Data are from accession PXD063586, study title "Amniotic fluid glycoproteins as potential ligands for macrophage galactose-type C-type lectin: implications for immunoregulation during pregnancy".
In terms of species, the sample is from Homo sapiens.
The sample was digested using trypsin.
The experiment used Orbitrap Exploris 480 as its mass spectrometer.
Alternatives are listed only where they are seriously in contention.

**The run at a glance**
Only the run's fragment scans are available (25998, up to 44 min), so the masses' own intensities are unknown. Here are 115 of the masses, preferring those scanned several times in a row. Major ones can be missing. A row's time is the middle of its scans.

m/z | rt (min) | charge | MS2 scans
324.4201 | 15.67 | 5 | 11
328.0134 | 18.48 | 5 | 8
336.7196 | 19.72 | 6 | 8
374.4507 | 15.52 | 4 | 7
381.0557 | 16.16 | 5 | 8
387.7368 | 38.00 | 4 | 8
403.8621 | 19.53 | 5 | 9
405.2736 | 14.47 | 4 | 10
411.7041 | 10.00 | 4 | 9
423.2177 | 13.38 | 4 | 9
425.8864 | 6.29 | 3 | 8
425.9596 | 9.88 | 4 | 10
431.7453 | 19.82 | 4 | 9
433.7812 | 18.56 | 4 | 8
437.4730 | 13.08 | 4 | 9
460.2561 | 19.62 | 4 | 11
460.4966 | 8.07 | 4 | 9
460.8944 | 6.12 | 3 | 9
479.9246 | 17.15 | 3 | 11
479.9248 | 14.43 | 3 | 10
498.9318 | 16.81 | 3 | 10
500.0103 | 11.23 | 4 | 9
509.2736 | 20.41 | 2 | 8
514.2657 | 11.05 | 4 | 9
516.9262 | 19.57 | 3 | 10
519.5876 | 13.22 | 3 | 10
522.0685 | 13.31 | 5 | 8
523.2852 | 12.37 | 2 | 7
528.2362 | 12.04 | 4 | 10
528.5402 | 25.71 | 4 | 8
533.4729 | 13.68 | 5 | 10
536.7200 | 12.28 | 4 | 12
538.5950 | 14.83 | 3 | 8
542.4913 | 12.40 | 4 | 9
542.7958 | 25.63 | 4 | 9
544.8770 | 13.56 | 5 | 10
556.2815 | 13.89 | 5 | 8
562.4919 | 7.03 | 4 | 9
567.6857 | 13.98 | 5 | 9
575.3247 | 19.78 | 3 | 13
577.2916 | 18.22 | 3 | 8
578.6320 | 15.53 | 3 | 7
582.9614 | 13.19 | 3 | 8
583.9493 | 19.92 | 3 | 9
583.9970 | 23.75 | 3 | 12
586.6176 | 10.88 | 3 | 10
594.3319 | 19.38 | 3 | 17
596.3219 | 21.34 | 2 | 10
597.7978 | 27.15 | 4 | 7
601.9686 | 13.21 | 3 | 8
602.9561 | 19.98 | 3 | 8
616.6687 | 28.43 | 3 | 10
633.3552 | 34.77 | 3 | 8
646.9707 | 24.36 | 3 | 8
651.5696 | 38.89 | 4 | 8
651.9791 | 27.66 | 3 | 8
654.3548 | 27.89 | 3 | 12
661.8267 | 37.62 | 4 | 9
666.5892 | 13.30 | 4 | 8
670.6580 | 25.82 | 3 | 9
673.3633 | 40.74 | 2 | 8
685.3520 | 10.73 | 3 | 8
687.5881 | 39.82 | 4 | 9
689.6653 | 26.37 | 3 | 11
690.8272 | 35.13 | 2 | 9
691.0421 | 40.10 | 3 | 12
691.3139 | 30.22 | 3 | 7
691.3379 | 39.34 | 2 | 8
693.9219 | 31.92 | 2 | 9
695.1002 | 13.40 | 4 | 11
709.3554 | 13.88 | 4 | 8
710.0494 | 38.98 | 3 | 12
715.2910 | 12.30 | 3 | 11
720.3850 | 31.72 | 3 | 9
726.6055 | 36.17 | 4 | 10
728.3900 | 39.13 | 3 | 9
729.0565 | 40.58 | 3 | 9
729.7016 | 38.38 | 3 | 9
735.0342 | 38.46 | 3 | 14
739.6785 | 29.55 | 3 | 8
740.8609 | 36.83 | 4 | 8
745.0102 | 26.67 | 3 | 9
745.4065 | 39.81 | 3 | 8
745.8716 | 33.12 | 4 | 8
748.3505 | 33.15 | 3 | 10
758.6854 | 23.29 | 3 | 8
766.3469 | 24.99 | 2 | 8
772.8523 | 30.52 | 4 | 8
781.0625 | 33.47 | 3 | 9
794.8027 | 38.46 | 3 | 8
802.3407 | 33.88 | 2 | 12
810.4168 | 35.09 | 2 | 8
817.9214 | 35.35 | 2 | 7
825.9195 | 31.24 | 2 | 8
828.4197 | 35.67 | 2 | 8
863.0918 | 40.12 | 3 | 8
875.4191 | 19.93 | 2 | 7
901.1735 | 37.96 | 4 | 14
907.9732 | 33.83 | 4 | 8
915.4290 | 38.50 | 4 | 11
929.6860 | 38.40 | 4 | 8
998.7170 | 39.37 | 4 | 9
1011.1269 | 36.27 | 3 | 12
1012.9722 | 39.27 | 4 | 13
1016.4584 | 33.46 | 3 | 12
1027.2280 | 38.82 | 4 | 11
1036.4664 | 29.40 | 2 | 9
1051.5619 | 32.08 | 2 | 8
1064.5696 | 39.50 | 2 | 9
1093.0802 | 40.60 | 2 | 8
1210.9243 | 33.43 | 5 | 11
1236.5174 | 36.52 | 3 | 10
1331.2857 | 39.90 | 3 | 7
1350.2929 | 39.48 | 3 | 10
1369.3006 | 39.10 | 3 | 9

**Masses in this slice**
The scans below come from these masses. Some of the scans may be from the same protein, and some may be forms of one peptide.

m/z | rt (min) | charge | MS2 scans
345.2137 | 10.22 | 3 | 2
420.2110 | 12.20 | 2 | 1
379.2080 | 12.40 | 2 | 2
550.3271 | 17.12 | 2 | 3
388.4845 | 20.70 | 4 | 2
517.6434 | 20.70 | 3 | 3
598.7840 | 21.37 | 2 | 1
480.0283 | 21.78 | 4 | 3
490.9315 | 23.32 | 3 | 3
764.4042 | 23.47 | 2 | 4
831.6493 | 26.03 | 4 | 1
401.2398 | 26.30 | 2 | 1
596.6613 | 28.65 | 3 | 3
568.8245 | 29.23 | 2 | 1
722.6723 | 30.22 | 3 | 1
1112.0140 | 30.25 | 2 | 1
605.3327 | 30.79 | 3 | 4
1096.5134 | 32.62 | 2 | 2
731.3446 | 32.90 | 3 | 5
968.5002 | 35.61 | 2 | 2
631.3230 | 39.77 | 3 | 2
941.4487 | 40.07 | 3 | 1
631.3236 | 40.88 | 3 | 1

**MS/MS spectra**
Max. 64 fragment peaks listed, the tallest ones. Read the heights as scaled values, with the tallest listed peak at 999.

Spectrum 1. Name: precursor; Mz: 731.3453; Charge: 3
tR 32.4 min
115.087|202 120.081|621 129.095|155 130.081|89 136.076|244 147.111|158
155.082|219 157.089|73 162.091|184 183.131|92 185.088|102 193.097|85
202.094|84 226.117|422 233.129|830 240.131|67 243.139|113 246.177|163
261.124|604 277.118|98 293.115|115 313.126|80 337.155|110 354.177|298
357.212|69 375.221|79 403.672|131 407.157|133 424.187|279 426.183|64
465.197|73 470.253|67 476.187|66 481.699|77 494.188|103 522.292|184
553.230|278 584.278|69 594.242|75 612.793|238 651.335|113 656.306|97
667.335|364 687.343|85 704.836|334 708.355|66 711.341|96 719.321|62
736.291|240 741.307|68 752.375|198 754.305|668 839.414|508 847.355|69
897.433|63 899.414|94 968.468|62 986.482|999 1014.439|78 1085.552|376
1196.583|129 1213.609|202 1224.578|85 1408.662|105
Candidates:
1. (+26)-AYYENSPQQVFSTEFEVK | 90%
Peak annotations:
imm. F: 120.081
imm. Y: 136.076
y1: 147.111
internal-PQ: 226.117
a2: 233.129
b2: 261.124
internal-EF: 277.118
internal-YE: 293.115
internal-PQQ: 354.177
y3-H2O: 357.212
y3: 375.221
internal-YEN: 407.157
b3: 424.187
internal-FSTE: 465.197
internal-YENS: 494.188
y4: 522.292
b4: 553.230
y5: 651.335
internal-PQQVFS: 687.343
b6-H2O: 736.291
y6: 752.375
b6: 754.305
y7: 839.414
y8-H2O: 968.468
y8: 986.482
y9: 1085.552
y10-NH3: 1196.583
y10: 1213.609

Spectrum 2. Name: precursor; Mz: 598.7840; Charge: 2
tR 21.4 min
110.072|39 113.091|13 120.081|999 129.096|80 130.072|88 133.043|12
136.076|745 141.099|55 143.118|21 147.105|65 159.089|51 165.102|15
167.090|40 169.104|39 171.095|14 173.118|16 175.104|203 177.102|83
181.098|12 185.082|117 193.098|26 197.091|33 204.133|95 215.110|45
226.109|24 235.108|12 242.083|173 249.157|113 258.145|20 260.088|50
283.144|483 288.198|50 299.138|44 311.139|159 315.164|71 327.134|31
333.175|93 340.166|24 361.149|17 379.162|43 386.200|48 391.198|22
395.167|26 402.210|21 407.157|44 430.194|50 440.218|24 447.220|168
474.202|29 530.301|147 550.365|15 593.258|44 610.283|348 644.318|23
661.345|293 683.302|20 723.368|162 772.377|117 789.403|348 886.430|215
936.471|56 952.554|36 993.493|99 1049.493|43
Candidates:
1. FYYIYNEK(cam) | 70%
2. FYYIYNE(cam)K | 5%
Positional isomers that this scan does not fully resolve.
Peak annotations, taking the likeliest candidate:
imm. F: 120.081
imm. Y: 136.076
y1: 204.133
a2: 283.144
internal-YY-CO: 299.138
b2: 311.139
y2-H2O: 315.164
internal-YY: 327.134
y2: 333.175
internal-IYN: 391.198
internal-YNE: 407.157
y3-NH3: 430.194
internal-YYI: 440.218
y3: 447.220
b3: 474.202
y4-NH3: 593.258
y4: 610.283
y5: 723.368
y6: 886.430
y7: 1049.493

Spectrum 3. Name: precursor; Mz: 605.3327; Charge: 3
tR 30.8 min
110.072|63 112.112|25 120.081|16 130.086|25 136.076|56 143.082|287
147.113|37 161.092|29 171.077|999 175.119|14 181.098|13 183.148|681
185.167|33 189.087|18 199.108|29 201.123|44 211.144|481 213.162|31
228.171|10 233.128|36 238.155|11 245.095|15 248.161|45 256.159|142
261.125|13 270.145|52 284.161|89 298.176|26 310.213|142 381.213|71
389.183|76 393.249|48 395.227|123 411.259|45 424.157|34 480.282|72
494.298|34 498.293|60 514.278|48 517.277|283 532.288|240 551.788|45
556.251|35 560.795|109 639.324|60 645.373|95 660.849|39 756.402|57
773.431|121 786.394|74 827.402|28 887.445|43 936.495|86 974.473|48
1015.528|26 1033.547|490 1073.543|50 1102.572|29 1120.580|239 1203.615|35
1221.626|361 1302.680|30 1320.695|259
Candidates:
1. (+26)-SGIPIVTSPYQIHFTK | 85%
Peak annotations:
imm. H: 110.072
imm. F: 120.081
y1-NH3: 130.086
imm. Y: 136.076
a2: 143.082
y1: 147.113
internal-TS-CO: 161.092
b2: 171.077
internal-IP-CO: 183.148
internal-TS: 189.087
internal-VT: 201.123
internal-IP: 211.144
internal-PY-CO: 233.128
y2: 248.161
internal-PY: 261.125
b3: 284.161
internal-PIV: 310.213
b4: 381.213
internal-PYQ: 389.183
y3: 395.227
internal-PIVT: 411.259
b5: 494.298
internal-PIVTS: 498.293
y4-H2O: 514.278
y8(2+): 517.277
y4: 532.288
y9-H2O(2+): 551.788
y9(2+): 560.795
internal-PYQIH: 639.324
y5: 645.373
y11(2+): 660.849
y6-NH3: 756.402
y6: 773.431
internal-PYQIHF: 786.394
y7: 936.495
y8-H2O: 1015.528
y8: 1033.547
y9-H2O: 1102.572
y9: 1120.580
y10-H2O: 1203.615
y10: 1221.626
y11-H2O: 1302.680
y11: 1320.695

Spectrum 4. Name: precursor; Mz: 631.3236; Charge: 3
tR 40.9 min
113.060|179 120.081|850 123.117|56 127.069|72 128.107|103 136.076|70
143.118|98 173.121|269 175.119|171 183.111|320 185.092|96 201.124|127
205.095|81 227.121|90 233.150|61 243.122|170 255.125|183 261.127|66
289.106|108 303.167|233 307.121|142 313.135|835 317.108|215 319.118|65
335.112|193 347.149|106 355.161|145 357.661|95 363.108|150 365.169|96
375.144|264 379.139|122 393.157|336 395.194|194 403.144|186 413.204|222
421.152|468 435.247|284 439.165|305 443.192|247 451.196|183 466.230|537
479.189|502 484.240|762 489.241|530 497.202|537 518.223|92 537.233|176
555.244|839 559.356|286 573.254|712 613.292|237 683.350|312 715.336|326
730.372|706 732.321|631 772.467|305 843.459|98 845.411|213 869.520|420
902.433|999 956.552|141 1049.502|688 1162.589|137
Candidates:
1. (+26)-VEGTAFVIFGIQDGEQR | 85%
Peak annotations:
imm. F: 120.081
y1: 175.119
y6-H2O(2+): 357.661
b4-H2O: 395.194
b4: 413.204
b5-H2O: 466.230
b5: 484.240
y4: 489.241
b6-H2O: 613.292
b7: 730.372
y6: 732.321
b8: 843.459
y7: 845.411
y8: 902.433
y9: 1049.502
y10: 1162.589

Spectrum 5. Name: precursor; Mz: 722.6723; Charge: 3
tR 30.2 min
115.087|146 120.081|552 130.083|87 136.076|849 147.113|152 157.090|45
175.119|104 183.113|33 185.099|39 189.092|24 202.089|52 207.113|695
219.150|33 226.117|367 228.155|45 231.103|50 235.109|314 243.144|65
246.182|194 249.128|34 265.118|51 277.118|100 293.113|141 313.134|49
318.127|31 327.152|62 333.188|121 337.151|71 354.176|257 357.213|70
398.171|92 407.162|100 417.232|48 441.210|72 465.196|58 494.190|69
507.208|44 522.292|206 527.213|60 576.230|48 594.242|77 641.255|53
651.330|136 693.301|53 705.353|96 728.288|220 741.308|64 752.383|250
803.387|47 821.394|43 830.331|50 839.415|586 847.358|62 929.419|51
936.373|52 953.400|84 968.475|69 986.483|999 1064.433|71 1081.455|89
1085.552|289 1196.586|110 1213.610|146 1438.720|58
Compared with scan 1, the neutral mass is about 26.02 Da lighter. Shared peaks include scan 1's y1, y4, y5, y6, y7, y8, y9 and y10. Shifted by that mass: scan 1's b2 to 235.109, b3 to 398.171, b4 to 527.213, b6 to 728.288.
Candidates:
1. AYYENSPQQVFSTEFEVK | 99%
Peak annotations:
imm. F: 120.081
imm. Y: 136.076
y1: 147.113
a2: 207.113
internal-PQ: 226.117
b2: 235.109
y2: 246.182
internal-YE-CO: 265.118
internal-EF: 277.118
internal-YE: 293.113
internal-STE: 318.127
internal-PQQ: 354.176
y3-H2O: 357.213
b3: 398.171
internal-SPQQ: 441.210
internal-FSTE: 465.196
internal-YENS: 494.190
internal-TEFE: 507.208
y4: 522.292
b4: 527.213
b5: 641.255
y5: 651.330
b6: 728.288
y6: 752.383
y7: 839.415
b8-NH3: 936.373
b8: 953.400
y8-H2O: 968.475
y8: 986.483
b9-NH3: 1064.433
b9: 1081.455
y9: 1085.552
y10-NH3: 1196.586
y10: 1213.610
y12: 1438.720

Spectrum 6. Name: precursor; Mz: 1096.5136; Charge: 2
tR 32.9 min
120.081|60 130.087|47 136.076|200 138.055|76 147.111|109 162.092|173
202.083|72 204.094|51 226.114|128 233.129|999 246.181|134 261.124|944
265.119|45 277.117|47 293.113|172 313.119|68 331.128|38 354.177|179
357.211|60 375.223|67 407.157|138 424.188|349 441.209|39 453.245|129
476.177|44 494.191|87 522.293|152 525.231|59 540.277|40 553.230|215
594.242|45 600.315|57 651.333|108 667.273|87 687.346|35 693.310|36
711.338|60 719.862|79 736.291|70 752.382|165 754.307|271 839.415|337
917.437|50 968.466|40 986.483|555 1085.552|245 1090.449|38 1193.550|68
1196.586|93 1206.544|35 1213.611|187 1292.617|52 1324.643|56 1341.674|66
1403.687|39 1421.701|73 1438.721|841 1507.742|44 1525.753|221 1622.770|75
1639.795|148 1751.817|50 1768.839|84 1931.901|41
The same neutral mass as scan 1, at another charge and at about the same time. The peaks in common include scan 1's y3, y4, y5, y6, y7, y8, y9 and y10.
Candidates:
1. (+26)-AYYENSPQQVFSTEFEVK | 80%
Peak annotations:
imm. F: 120.081
y1-NH3: 130.087
imm. Y: 136.076
y1: 147.111
internal-NS: 202.083
a2: 233.129
y2: 246.181
b2: 261.124
internal-YE-CO: 265.119
internal-EF: 277.117
internal-YE: 293.113
internal-PQQ: 354.177
y3-H2O: 357.211
y3: 375.223
internal-YEN: 407.157
b3: 424.188
internal-SPQQ: 441.209
internal-PQQV: 453.245
internal-YENS: 494.191
y4: 522.293
a4: 525.231
b4: 553.230
internal-PQQVF: 600.315
y5: 651.333
b5: 667.273
internal-PQQVFS: 687.346
y12(2+): 719.862
b6-H2O: 736.291
y6: 752.382
b6: 754.307
y7: 839.415
y8-H2O: 968.466
y8: 986.483
y9: 1085.552
b9-NH3: 1090.449
y10-NH3: 1196.586
b10: 1206.544
y10: 1213.611
y11-NH3: 1324.643
y11: 1341.674
y12-NH3: 1421.701
y12: 1438.721
y13-H2O: 1507.742
y13: 1525.753
y14-NH3: 1622.770
y14: 1639.795
y15-NH3: 1751.817
y15: 1768.839
y16: 1931.901

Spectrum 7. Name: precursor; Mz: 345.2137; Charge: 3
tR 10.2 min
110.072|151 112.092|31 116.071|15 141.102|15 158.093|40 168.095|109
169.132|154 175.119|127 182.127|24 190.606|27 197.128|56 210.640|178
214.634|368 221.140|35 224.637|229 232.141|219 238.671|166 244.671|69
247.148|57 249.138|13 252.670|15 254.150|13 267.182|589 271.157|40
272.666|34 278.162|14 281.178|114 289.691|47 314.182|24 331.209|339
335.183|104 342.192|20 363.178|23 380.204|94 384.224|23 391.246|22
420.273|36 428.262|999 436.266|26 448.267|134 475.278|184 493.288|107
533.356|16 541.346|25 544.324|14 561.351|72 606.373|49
Candidates:
1. NHKLLPVGR | 99%
Peak annotations:
imm. H: 110.072
y1-NH3: 158.093
internal-PV-CO: 169.132
y1: 175.119
b3(2+): 190.606
internal-PV: 197.128
y4(2+): 214.634
y2: 232.141
b4(2+): 247.148
internal-PVG: 254.150
y3-NH3: 314.182
y3: 331.209
b3-NH3: 363.178
b3: 380.204
y4: 428.262
b4-H2O: 475.278
b4: 493.288
y5: 541.346
b5: 606.373

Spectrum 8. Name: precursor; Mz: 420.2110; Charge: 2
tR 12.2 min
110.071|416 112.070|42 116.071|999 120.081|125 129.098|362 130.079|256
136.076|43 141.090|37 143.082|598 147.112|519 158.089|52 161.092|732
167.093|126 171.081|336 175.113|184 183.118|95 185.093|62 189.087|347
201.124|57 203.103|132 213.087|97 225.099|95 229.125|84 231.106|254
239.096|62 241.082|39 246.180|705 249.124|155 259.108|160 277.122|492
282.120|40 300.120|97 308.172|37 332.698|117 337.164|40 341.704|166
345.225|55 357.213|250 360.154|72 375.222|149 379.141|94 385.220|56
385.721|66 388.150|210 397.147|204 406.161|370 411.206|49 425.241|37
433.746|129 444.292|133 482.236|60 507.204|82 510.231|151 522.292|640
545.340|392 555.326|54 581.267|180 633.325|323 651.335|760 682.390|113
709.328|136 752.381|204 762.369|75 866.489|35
Relative to scan 5, the neutral mass is about 1326.59 Da lighter. Shared peaks include that scan's y1, y2, y4, y5 and y6.
Candidates:
1. STEFEVK | 99%
Peak annotations:
imm. F: 120.081
y1: 147.112
a2: 161.092
b2: 189.087
y2: 246.180
b3-H2O: 300.120
y3-H2O: 357.213
y3: 375.222
internal-EFE-H2O: 388.150
internal-EFE: 406.161
p-H2O(2+): 411.206
internal-TEFE: 507.204
y4: 522.292
y5-H2O: 633.325
y5: 651.335
y6: 752.381

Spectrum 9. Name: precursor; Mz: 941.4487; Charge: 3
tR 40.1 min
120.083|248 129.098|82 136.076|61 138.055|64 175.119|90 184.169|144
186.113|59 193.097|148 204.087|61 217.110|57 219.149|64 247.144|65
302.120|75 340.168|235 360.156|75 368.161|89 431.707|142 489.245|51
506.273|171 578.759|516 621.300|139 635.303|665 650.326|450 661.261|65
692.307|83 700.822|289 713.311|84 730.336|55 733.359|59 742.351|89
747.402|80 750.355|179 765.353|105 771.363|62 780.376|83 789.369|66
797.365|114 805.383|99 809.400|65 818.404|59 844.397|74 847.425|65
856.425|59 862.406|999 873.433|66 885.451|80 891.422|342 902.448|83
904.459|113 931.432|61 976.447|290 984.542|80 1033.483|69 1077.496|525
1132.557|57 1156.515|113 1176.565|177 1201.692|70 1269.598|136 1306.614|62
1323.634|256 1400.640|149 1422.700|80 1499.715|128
Candidates:
1. YFK(cam)PGM(ox)PFDLMVFVTNPDGSPAYR | 30%
2. (cam)-YFKPGM(ox)PFDLMVFVTNPDGSPAYR | 20%
Positional isomers that this scan does not fully resolve.
Peak annotations, taking the likeliest candidate:
imm. F: 120.083
imm. Y: 136.076
y1: 175.119
internal-VF-CO: 219.149
internal-VF: 247.144
internal-PGM(ox): 302.120
internal-PFD: 360.156
y8(2+): 431.707
y4-NH3: 489.245
y4: 506.273
b9(2+): 578.759
b10(2+): 635.303
b5: 650.326
internal-PGM(ox)PFD: 661.261
b11-NH3(2+): 692.307
b11(2+): 700.822
b12(2+): 750.355
y7: 765.353
b6: 797.365
y8-H2O: 844.397
y8: 862.406
b14(2+): 873.433
y16(2+): 891.422
y9: 976.447
y10: 1077.496
b9: 1156.515
y11: 1176.565
b10: 1269.598
y12-NH3: 1306.614
y12: 1323.634
b11: 1400.640
y13: 1422.700
b12: 1499.715

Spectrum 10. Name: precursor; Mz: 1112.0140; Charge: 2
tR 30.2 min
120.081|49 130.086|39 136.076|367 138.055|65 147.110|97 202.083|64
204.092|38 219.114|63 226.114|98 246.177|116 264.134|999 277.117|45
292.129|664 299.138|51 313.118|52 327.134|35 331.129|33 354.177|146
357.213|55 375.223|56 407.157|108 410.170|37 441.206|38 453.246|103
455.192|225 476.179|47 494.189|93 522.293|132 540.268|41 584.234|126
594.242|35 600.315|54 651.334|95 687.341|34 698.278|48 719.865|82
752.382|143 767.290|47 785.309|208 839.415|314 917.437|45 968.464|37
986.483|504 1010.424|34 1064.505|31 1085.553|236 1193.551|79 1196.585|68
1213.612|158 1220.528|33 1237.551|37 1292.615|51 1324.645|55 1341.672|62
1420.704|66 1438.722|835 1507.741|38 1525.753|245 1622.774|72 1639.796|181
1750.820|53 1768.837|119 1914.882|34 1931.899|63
Against scan 5, this peptide measures about 57.02 Da heavier. Recurring here: that scan's y4, y5, y6, y7, y8, y9, y10 and y12. Moved by the same mass: scan 5's b2 to 292.129, b3 to 455.192, b4 to 584.234, b5 to 698.278, b6 to 785.309.
Candidates:
1. (cam)-AYYENSPQQVFSTEFEVK | 70%
Peak annotations:
imm. F: 120.081
y1-NH3: 130.086
imm. Y: 136.076
y1: 147.110
internal-NS: 202.083
a2: 264.134
internal-EF: 277.117
b2: 292.129
internal-YY-CO: 299.138
internal-YY: 327.134
internal-PQQ: 354.177
y3-H2O: 357.213
y3: 375.223
internal-YEN: 407.157
internal-SPQQ: 441.206
internal-PQQV: 453.246
b3: 455.192
internal-YENS: 494.189
y4: 522.293
b4: 584.234
internal-PQQVF: 600.315
y5: 651.334
b5: 698.278
y12(2+): 719.865
y6: 752.382
b6: 785.309
y7: 839.415
y8-H2O: 968.464
y8: 986.483
b8: 1010.424
y9: 1085.553
y10-NH3: 1196.585
y10: 1213.612
b10-NH3: 1220.528
b10: 1237.551
y11-NH3: 1324.645
y11: 1341.672
y12-H2O: 1420.704
y12: 1438.722
y13-H2O: 1507.741
y13: 1525.753
y14-NH3: 1622.774
y14: 1639.796
y15-H2O: 1750.820
y15: 1768.837
y16-NH3: 1914.882
y16: 1931.899

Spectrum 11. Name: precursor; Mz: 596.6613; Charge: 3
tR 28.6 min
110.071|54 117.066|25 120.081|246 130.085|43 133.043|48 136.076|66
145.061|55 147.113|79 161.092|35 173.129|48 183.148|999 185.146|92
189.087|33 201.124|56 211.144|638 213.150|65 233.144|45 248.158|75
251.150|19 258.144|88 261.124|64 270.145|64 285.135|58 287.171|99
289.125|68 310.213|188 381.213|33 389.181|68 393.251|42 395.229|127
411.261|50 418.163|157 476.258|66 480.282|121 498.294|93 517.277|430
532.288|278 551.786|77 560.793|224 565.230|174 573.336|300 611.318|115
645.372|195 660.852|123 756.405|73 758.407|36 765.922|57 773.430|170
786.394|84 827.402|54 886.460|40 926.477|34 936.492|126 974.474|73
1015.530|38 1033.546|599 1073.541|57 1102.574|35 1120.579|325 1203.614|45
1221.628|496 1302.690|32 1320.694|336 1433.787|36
Against scan 3, this peptide measures about 26.01 Da lighter. Shared peaks include that scan's y7, y8, y8(2+), y9, y9(2+), y10, y11 and y11(2+). Moved by the same mass: scan 3's b2 to 145.061, b3 to 258.144.
Candidates:
1. SGIPIVTSPYQIHFTK | 99%
Peak annotations:
imm. H: 110.071
a2: 117.066
imm. F: 120.081
y1-NH3: 130.085
imm. Y: 136.076
b2: 145.061
y1: 147.113
internal-TS-CO: 161.092
internal-VT-CO: 173.129
internal-IP-CO: 183.148
internal-TS: 189.087
internal-VT: 201.124
internal-IP: 211.144
y2: 248.158
internal-IH: 251.150
b3: 258.144
internal-PY: 261.124
internal-HF: 285.135
internal-PIV: 310.213
internal-PYQ: 389.181
y3: 395.229
internal-PIVT: 411.261
internal-PIVTS: 498.294
y8(2+): 517.277
y4: 532.288
y9-H2O(2+): 551.786
y9(2+): 560.793
y10(2+): 611.318
y5: 645.372
y11(2+): 660.852
y6-NH3: 756.405
y13(2+): 765.922
y6: 773.430
internal-PYQIHF: 786.394
y7: 936.492
y8: 1033.546
y9-H2O: 1102.574
y9: 1120.579
y10-H2O: 1203.614
y10: 1221.628
y11-H2O: 1302.690
y11: 1320.694
y12: 1433.787

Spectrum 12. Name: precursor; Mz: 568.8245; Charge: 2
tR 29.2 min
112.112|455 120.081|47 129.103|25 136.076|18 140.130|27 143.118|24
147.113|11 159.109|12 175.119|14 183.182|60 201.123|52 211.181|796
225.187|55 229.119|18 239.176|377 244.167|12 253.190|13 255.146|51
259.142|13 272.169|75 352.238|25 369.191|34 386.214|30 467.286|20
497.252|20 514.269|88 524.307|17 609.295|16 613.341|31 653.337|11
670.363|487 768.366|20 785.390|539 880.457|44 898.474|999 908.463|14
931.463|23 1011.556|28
Candidates:
1. (+26)-VLLDGVQNPR | 85%
Peak annotations:
y1: 175.119
internal-LD-CO: 201.123
a2: 211.181
internal-LD: 229.119
b2: 239.176
y2-NH3: 255.146
y2: 272.169
y3-NH3: 369.191
y3: 386.214
b4: 467.286
y4: 514.269
b5: 524.307
y5: 613.341
y6-NH3: 653.337
y6: 670.363
y7-NH3: 768.366
y7: 785.390
y8-H2O: 880.457
y8: 898.474
y9: 1011.556

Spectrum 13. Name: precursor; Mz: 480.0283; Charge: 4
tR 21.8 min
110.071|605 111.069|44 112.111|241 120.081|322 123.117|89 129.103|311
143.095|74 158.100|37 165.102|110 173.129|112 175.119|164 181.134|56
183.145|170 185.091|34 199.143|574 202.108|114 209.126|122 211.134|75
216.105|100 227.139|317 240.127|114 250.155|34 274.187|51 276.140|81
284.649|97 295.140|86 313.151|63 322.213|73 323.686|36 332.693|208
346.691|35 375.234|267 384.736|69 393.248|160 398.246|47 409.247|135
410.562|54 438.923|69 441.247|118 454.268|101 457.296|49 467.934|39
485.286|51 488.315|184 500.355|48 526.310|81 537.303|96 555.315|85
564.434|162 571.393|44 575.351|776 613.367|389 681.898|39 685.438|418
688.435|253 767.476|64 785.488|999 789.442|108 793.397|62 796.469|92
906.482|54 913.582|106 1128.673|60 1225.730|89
Candidates:
1. (+26)-LSINTHPSQKPLSITVR | 85%
Peak annotations:
imm. H: 110.071
a1: 112.111
y1: 175.119
internal-PS: 185.091
a2: 199.143
b2-H2O: 209.126
b2: 227.139
y2: 274.187
internal-PSQ-H2O: 295.140
internal-PSQ: 313.151
b3-H2O: 322.213
b6(2+): 346.691
y3: 375.234
y7-NH3(2+): 384.736
y7(2+): 393.248
y11(3+): 409.247
b11(3+): 410.562
internal-PSQK: 441.247
b4: 454.268
y8(2+): 457.296
y4: 488.315
b5-H2O: 537.303
b5: 555.315
y5: 575.351
y11(2+): 613.367
y12(2+): 681.898
y6: 688.435
y7-H2O: 767.476
y7: 785.488
y14(2+): 789.442
y8: 913.582
y10: 1128.673
y11: 1225.730

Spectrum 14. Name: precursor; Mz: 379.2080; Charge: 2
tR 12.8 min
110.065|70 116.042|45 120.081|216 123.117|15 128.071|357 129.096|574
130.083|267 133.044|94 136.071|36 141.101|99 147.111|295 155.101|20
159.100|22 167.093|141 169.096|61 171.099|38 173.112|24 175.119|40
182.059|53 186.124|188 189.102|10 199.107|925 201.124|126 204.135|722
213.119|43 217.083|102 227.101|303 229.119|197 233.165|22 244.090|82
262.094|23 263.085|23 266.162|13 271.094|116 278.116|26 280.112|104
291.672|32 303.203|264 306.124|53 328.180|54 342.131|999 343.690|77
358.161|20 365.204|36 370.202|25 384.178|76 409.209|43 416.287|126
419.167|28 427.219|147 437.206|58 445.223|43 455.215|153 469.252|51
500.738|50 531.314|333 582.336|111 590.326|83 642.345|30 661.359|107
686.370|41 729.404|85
Candidates: unassigned

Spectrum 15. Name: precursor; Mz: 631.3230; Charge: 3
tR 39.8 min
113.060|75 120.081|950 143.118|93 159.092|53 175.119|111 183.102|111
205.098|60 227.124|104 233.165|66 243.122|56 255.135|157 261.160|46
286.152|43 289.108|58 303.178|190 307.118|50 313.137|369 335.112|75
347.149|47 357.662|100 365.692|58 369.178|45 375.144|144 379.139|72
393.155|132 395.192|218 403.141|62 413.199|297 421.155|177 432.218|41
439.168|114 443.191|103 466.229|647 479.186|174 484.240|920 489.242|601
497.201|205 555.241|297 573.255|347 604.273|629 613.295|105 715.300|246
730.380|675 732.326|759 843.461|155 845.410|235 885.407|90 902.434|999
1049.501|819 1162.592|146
The same precursor as scan 4. The peaks in common include that scan's b8, y1, y4, y6, y7, y8, y9 and y10.
Candidates:
1. (+26)-VEGTAFVIFGIQDGEQR | 85%
Peak annotations:
imm. F: 120.081
y1: 175.119
internal-FG: 205.098
internal-IF-CO: 233.165
b2: 255.135
internal-IF: 261.160
y2-NH3: 286.152
y2: 303.178
y6-H2O(2+): 357.662
b4-H2O: 395.192
b4: 413.199
y3: 432.218
b5-H2O: 466.229
b5: 484.240
y4: 489.242
y5: 604.273
b6-H2O: 613.295
y6-NH3: 715.300
b7: 730.380
y6: 732.326
b8: 843.461
y7: 845.410
y8-NH3: 885.407
y8: 902.434
y9: 1049.501
y10: 1162.592

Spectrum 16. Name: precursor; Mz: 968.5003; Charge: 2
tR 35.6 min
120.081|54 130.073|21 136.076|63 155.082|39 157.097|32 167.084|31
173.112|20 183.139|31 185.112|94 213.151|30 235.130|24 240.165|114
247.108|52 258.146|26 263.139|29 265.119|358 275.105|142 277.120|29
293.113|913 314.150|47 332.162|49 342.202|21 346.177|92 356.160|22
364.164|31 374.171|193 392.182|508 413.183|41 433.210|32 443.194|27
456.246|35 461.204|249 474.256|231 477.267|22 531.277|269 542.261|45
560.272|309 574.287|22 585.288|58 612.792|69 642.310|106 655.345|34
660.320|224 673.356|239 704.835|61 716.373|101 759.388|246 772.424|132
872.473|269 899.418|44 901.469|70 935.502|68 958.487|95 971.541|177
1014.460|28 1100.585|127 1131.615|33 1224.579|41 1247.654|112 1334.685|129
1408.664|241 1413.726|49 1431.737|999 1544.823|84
Candidates:
1. EYVLPSFEVIVE(cam)PTEK | 75%
Peak annotations:
imm. F: 120.081
imm. Y: 136.076
y2-H2O: 258.146
internal-YV: 263.139
a2: 265.119
b2-H2O: 275.105
internal-FE: 277.120
b2: 293.113
internal-PSF-H2O: 314.150
internal-PSF: 332.162
internal-EVI: 342.202
b3-H2O: 374.171
b3: 392.182
y4-H2O: 456.246
internal-PSFE: 461.204
y4: 474.256
y8-H2O(2+): 477.267
internal-PSFEV: 560.272
y5-H2O: 642.310
y5: 660.320
internal-PSFEVI: 673.356
y12(2+): 716.373
y6: 759.388
y7: 872.473
y8: 971.541
y9: 1100.585
y10: 1247.654
y11: 1334.685
y12-H2O: 1413.726
y12: 1431.737
y13: 1544.823

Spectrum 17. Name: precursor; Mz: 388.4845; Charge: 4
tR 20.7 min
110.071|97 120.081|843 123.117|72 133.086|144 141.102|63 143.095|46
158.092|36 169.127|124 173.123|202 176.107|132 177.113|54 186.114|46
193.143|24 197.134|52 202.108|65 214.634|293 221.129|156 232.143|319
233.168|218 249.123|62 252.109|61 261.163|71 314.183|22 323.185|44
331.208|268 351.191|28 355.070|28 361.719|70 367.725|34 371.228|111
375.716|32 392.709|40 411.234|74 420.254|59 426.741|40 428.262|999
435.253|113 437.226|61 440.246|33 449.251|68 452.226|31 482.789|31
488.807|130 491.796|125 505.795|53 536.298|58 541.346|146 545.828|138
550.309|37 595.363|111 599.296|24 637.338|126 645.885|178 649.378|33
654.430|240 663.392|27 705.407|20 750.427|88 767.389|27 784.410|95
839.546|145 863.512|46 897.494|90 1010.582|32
Relative to scan 7, the neutral mass is about 517.29 Da heavier. Recurring here: that scan's y2, y3, y4, y4(2+) and y5. Moved by the same mass, divided by the ion's charge: scan 7's b3 to 897.494 (b7 here), b3(2+) to 449.251 (b7(2+) here), b4 to 1010.582 (b8 here), b4(2+) to 505.795 (b8(2+) here).
Candidates:
1. IFTVNHK(cam)LLPVGR | 80%
2. IFTVNH(cam)KLLPVGR | 10%
Positional isomers that this scan does not fully resolve.
Peak annotations, taking the likeliest candidate:
imm. H: 110.071
imm. F: 120.081
y1-NH3: 158.092
y4(2+): 214.634
internal-FT-CO: 221.129
y2: 232.143
a2: 233.168
internal-FT: 249.123
internal-NH: 252.109
b2: 261.163
y3-NH3: 314.183
internal-HK(cam): 323.185
y3: 331.208
y4-NH3: 411.234
y4: 428.262
internal-NHK(cam): 437.226
b7-H2O(2+): 440.246
b7(2+): 449.251
internal-TVNH: 452.226
y8(2+): 488.807
b8(2+): 505.795
internal-VNHK(cam): 536.298
y5: 541.346
y9(2+): 545.828
internal-NHK(cam)L: 550.309
y10(2+): 595.363
y11(2+): 645.885
y6: 654.430
y7: 839.546
b7: 897.494
b8: 1010.582

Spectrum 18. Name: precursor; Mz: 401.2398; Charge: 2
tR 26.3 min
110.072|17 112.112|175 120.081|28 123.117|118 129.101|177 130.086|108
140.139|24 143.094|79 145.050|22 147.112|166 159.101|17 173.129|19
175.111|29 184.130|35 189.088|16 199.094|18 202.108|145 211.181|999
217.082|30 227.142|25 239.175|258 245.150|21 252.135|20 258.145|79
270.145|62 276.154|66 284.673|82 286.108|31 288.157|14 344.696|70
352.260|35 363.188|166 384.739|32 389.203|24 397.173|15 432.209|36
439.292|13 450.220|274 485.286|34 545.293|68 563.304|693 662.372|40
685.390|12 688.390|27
Candidates:
1. (+26)-LVLSSEK | 80%
Peak annotations:
a1: 112.112
y1-H2O: 129.101
y1-NH3: 130.086
y1: 147.112
internal-SE-CO: 189.088
a2: 211.181
internal-SE: 217.082
b2: 239.175
y2-H2O: 258.145
internal-LSS-H2O: 270.145
y2: 276.154
internal-LSS: 288.157
b3: 352.260
y3: 363.188
y4-H2O: 432.209
b4: 439.292
y4: 450.220
y5-H2O: 545.293
y5: 563.304
y6: 662.372

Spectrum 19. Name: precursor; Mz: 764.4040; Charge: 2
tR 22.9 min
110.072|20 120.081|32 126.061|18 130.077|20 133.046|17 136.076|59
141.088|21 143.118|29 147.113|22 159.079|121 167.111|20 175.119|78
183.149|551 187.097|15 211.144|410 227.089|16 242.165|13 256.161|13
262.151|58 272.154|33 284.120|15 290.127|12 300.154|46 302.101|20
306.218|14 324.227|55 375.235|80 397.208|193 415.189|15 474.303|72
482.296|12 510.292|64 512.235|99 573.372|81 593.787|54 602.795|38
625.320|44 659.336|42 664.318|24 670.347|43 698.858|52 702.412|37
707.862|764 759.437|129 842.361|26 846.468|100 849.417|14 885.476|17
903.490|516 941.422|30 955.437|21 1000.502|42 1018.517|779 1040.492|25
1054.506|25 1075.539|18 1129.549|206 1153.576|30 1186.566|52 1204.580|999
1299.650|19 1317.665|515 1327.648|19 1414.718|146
Candidates:
1. IPIE(cam)DGSGEVVLSR | 75%
Peak annotations:
y1: 175.119
a2: 183.149
b2: 211.144
y2: 262.151
internal-IE(cam): 300.154
internal-E(cam)D: 302.101
b3-H2O: 306.218
b3: 324.227
y3: 375.235
internal-PIE(cam): 397.208
y4: 474.303
a4: 482.296
b4: 510.292
internal-PIE(cam)D: 512.235
y5: 573.372
y11-H2O(2+): 593.787
y11(2+): 602.795
b5: 625.320
y12(2+): 659.336
y13-H2O(2+): 698.858
y6: 702.412
y13(2+): 707.862
y7: 759.437
y8: 846.468
y9-H2O: 885.476
y9: 903.490
b9: 955.437
y10-H2O: 1000.502
y10: 1018.517
b10: 1054.506
b11: 1153.576
y11-H2O: 1186.566
y11: 1204.580
y12-H2O: 1299.650
y12: 1317.665
y13: 1414.718

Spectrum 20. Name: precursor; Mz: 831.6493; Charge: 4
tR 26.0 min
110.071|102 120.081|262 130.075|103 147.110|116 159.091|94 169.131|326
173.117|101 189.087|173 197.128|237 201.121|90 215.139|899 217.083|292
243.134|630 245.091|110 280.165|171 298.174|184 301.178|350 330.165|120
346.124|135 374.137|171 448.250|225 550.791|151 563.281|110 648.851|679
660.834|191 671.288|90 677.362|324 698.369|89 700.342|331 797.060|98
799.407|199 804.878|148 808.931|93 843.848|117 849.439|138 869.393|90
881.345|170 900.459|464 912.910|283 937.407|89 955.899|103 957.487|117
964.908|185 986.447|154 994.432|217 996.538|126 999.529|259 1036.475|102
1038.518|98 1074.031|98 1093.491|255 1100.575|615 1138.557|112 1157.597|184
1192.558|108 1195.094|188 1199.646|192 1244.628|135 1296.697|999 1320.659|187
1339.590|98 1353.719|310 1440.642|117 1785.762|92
Candidates:
1. LESEETM(ox)VLEAH(cam)DAQGDVPVTVTVHDFPGK | 50%
2. LESEETM(ox)VLEAHDAQGD(cam)VPVTVTVHDFPGK | 10%
3. LESEETM(ox)VLEAHD(cam)AQGDVPVTVTVHDFPGK | 10%
Positional isomers that this scan does not fully resolve.
Peak annotations, taking the likeliest candidate:
imm. H: 110.071
imm. F: 120.081
y1: 147.110
internal-ES-CO: 189.087
internal-VP: 197.128
a2: 215.139
internal-ES: 217.083
b2: 243.134
internal-PVT-H2O: 280.165
internal-PVT: 298.174
b3: 330.165
internal-ESE: 346.124
y4: 448.250
y10(2+): 550.791
y5: 563.281
y12(2+): 648.851
b6-H2O: 671.288
y6: 700.342
y22(3+): 797.060
y7: 799.407
y8: 900.459
b17-H2O(2+): 955.899
b17(2+): 964.908
y9: 999.529
y19(2+): 1038.518
y20(2+): 1074.031
y10: 1100.575
y21(2+): 1138.557
y22(2+): 1195.094
y11: 1199.646
y23(2+): 1244.628
y12: 1296.697

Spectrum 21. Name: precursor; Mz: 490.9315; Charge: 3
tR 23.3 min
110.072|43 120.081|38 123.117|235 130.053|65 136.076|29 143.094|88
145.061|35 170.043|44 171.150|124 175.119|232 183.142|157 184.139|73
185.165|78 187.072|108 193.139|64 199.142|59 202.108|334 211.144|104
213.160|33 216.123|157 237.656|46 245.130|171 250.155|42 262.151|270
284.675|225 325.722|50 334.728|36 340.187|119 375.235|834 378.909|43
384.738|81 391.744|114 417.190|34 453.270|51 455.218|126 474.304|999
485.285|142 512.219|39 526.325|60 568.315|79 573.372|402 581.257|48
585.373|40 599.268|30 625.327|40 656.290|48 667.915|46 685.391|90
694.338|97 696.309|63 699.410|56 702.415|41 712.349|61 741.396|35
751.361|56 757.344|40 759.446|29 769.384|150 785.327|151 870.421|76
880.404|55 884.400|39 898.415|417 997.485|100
Candidates:
1. IPIEDGSGEVVLSR | 98%
Peak annotations:
internal-GS: 145.061
internal-VV-CO: 171.150
y1: 175.119
internal-VL-CO: 185.165
internal-GE: 187.072
internal-VV: 199.142
b2: 211.144
internal-VL: 213.160
y4(2+): 237.656
y2: 262.151
internal-PIE: 340.187
y3: 375.235
b4: 453.270
y4: 474.304
y5: 573.372
internal-PIEDGS: 599.268
y6-NH3: 685.391
b7-H2O: 694.338
y6: 702.415
b7: 712.349
b8-H2O: 751.361
a9: 870.421
b9-H2O: 880.404
b9: 898.415
b10: 997.485

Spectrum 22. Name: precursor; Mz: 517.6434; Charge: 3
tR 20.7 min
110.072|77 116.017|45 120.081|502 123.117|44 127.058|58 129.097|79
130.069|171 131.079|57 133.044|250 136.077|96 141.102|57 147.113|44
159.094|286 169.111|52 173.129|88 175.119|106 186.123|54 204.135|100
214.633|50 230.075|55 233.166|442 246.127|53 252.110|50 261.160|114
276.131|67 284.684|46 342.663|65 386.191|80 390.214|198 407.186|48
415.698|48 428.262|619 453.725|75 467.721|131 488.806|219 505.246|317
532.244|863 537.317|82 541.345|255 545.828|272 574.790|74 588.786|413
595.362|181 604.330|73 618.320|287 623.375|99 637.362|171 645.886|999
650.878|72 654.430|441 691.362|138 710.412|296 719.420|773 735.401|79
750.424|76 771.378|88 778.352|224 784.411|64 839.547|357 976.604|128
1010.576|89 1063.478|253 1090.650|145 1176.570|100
Compared with scan 7, this peptide measures about 517.29 Da heavier. The peaks in common include that scan's y1, y4, y4(2+) and y5. Shifted by that mass: scan 7's b4 to 1010.576 (b8 here).
Candidates:
1. IFTVNHK(cam)LLPVGR | 90%
Peak annotations:
imm. H: 110.072
imm. F: 120.081
y1: 175.119
y4(2+): 214.633
a2: 233.166
internal-NH: 252.110
b2: 261.160
y4: 428.262
y8(2+): 488.806
y9-NH3(2+): 537.317
y5: 541.345
y9(2+): 545.828
y10(2+): 595.362
y11(2+): 645.886
y6: 654.430
y12-H2O(2+): 710.412
y12(2+): 719.420
y7: 839.547
y8: 976.604
b8: 1010.576
y9: 1090.650

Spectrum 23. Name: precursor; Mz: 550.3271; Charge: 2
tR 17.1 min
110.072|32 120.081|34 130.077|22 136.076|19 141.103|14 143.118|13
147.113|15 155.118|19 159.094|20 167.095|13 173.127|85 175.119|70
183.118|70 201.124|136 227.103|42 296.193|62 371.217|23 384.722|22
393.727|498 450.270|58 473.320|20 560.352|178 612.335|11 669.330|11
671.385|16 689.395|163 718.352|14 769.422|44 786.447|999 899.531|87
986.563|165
Candidates:
1. ISLPESLK(cam)R | 75%
Peak annotations:
a2: 173.127
y1: 175.119
b2: 201.124
internal-PE: 227.103
y6-H2O(2+): 384.722
y6(2+): 393.727
y7(2+): 450.270
y3: 473.320
y4: 560.352
internal-PESLK(cam): 612.335
y5-H2O: 671.385
y5: 689.395
y6-NH3: 769.422
y6: 786.447
y7: 899.531
y8: 986.563

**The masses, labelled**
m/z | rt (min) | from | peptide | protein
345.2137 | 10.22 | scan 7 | NHKLLPVGR | C3
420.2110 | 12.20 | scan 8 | STEFEVK | C3
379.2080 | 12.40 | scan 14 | not assigned | -
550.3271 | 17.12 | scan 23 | ISLPESLK(cam)R (uncertain) | C3, if the peptide is right
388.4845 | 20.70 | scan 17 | IFTVNHK(cam)LLPVGR (site uncertain) | C3
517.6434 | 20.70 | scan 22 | IFTVNHK(cam)LLPVGR | C3
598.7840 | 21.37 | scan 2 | FYYIYNEK(cam) (uncertain) | C3, if the peptide is right
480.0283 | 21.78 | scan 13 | (+26)-LSINTHPSQKPLSITVR | C3
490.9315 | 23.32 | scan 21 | IPIEDGSGEVVLSR | C3
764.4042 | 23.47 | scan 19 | IPIE(cam)DGSGEVVLSR (uncertain) | C3, if the peptide is right
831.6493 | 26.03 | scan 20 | LESEETM(ox)VLEAH(cam)DAQGDVPVTVTVHDFPGK (uncertain) | C3, if the peptide is right
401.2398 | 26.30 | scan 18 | (+26)-LVLSSEK (uncertain) | C3 (or a close relative), if the peptide is right
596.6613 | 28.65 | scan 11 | SGIPIVTSPYQIHFTK | C3
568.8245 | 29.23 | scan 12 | (+26)-VLLDGVQNPR | C3
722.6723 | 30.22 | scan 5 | AYYENSPQQVFSTEFEVK | C3
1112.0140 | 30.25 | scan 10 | (cam)-AYYENSPQQVFSTEFEVK (uncertain) | C3, if the peptide is right
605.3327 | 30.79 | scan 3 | (+26)-SGIPIVTSPYQIHFTK | C3
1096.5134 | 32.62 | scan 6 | (+26)-AYYENSPQQVFSTEFEVK (uncertain) | C3, if the peptide is right
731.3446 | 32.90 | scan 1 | (+26)-AYYENSPQQVFSTEFEVK | C3
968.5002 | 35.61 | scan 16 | EYVLPSFEVIVE(cam)PTEK (uncertain) | C3, if the peptide is right
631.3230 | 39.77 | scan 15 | (+26)-VEGTAFVIFGIQDGEQR | C3
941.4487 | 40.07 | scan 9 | YFK(cam)PGM(ox)PFDLMVFVTNPDGSPAYR (only a guess) | C3, if the peptide is right
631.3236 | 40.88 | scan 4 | (+26)-VEGTAFVIFGIQDGEQR | C3

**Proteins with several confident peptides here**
- Scans 1, 3, 4, 5, 7, 8, 11, 12, 13, 15, 17, 21 and 22: 9 peptides of Complement C3 (C3, P01024). These scans cover residues 149-161, 208-225, 265-281, 291-304, 306-315, 344-359 and 409-425 of its 1663 residues. Scans 2, 6, 9, 10, 16, 18, 19, 20 and 23 may belong here too.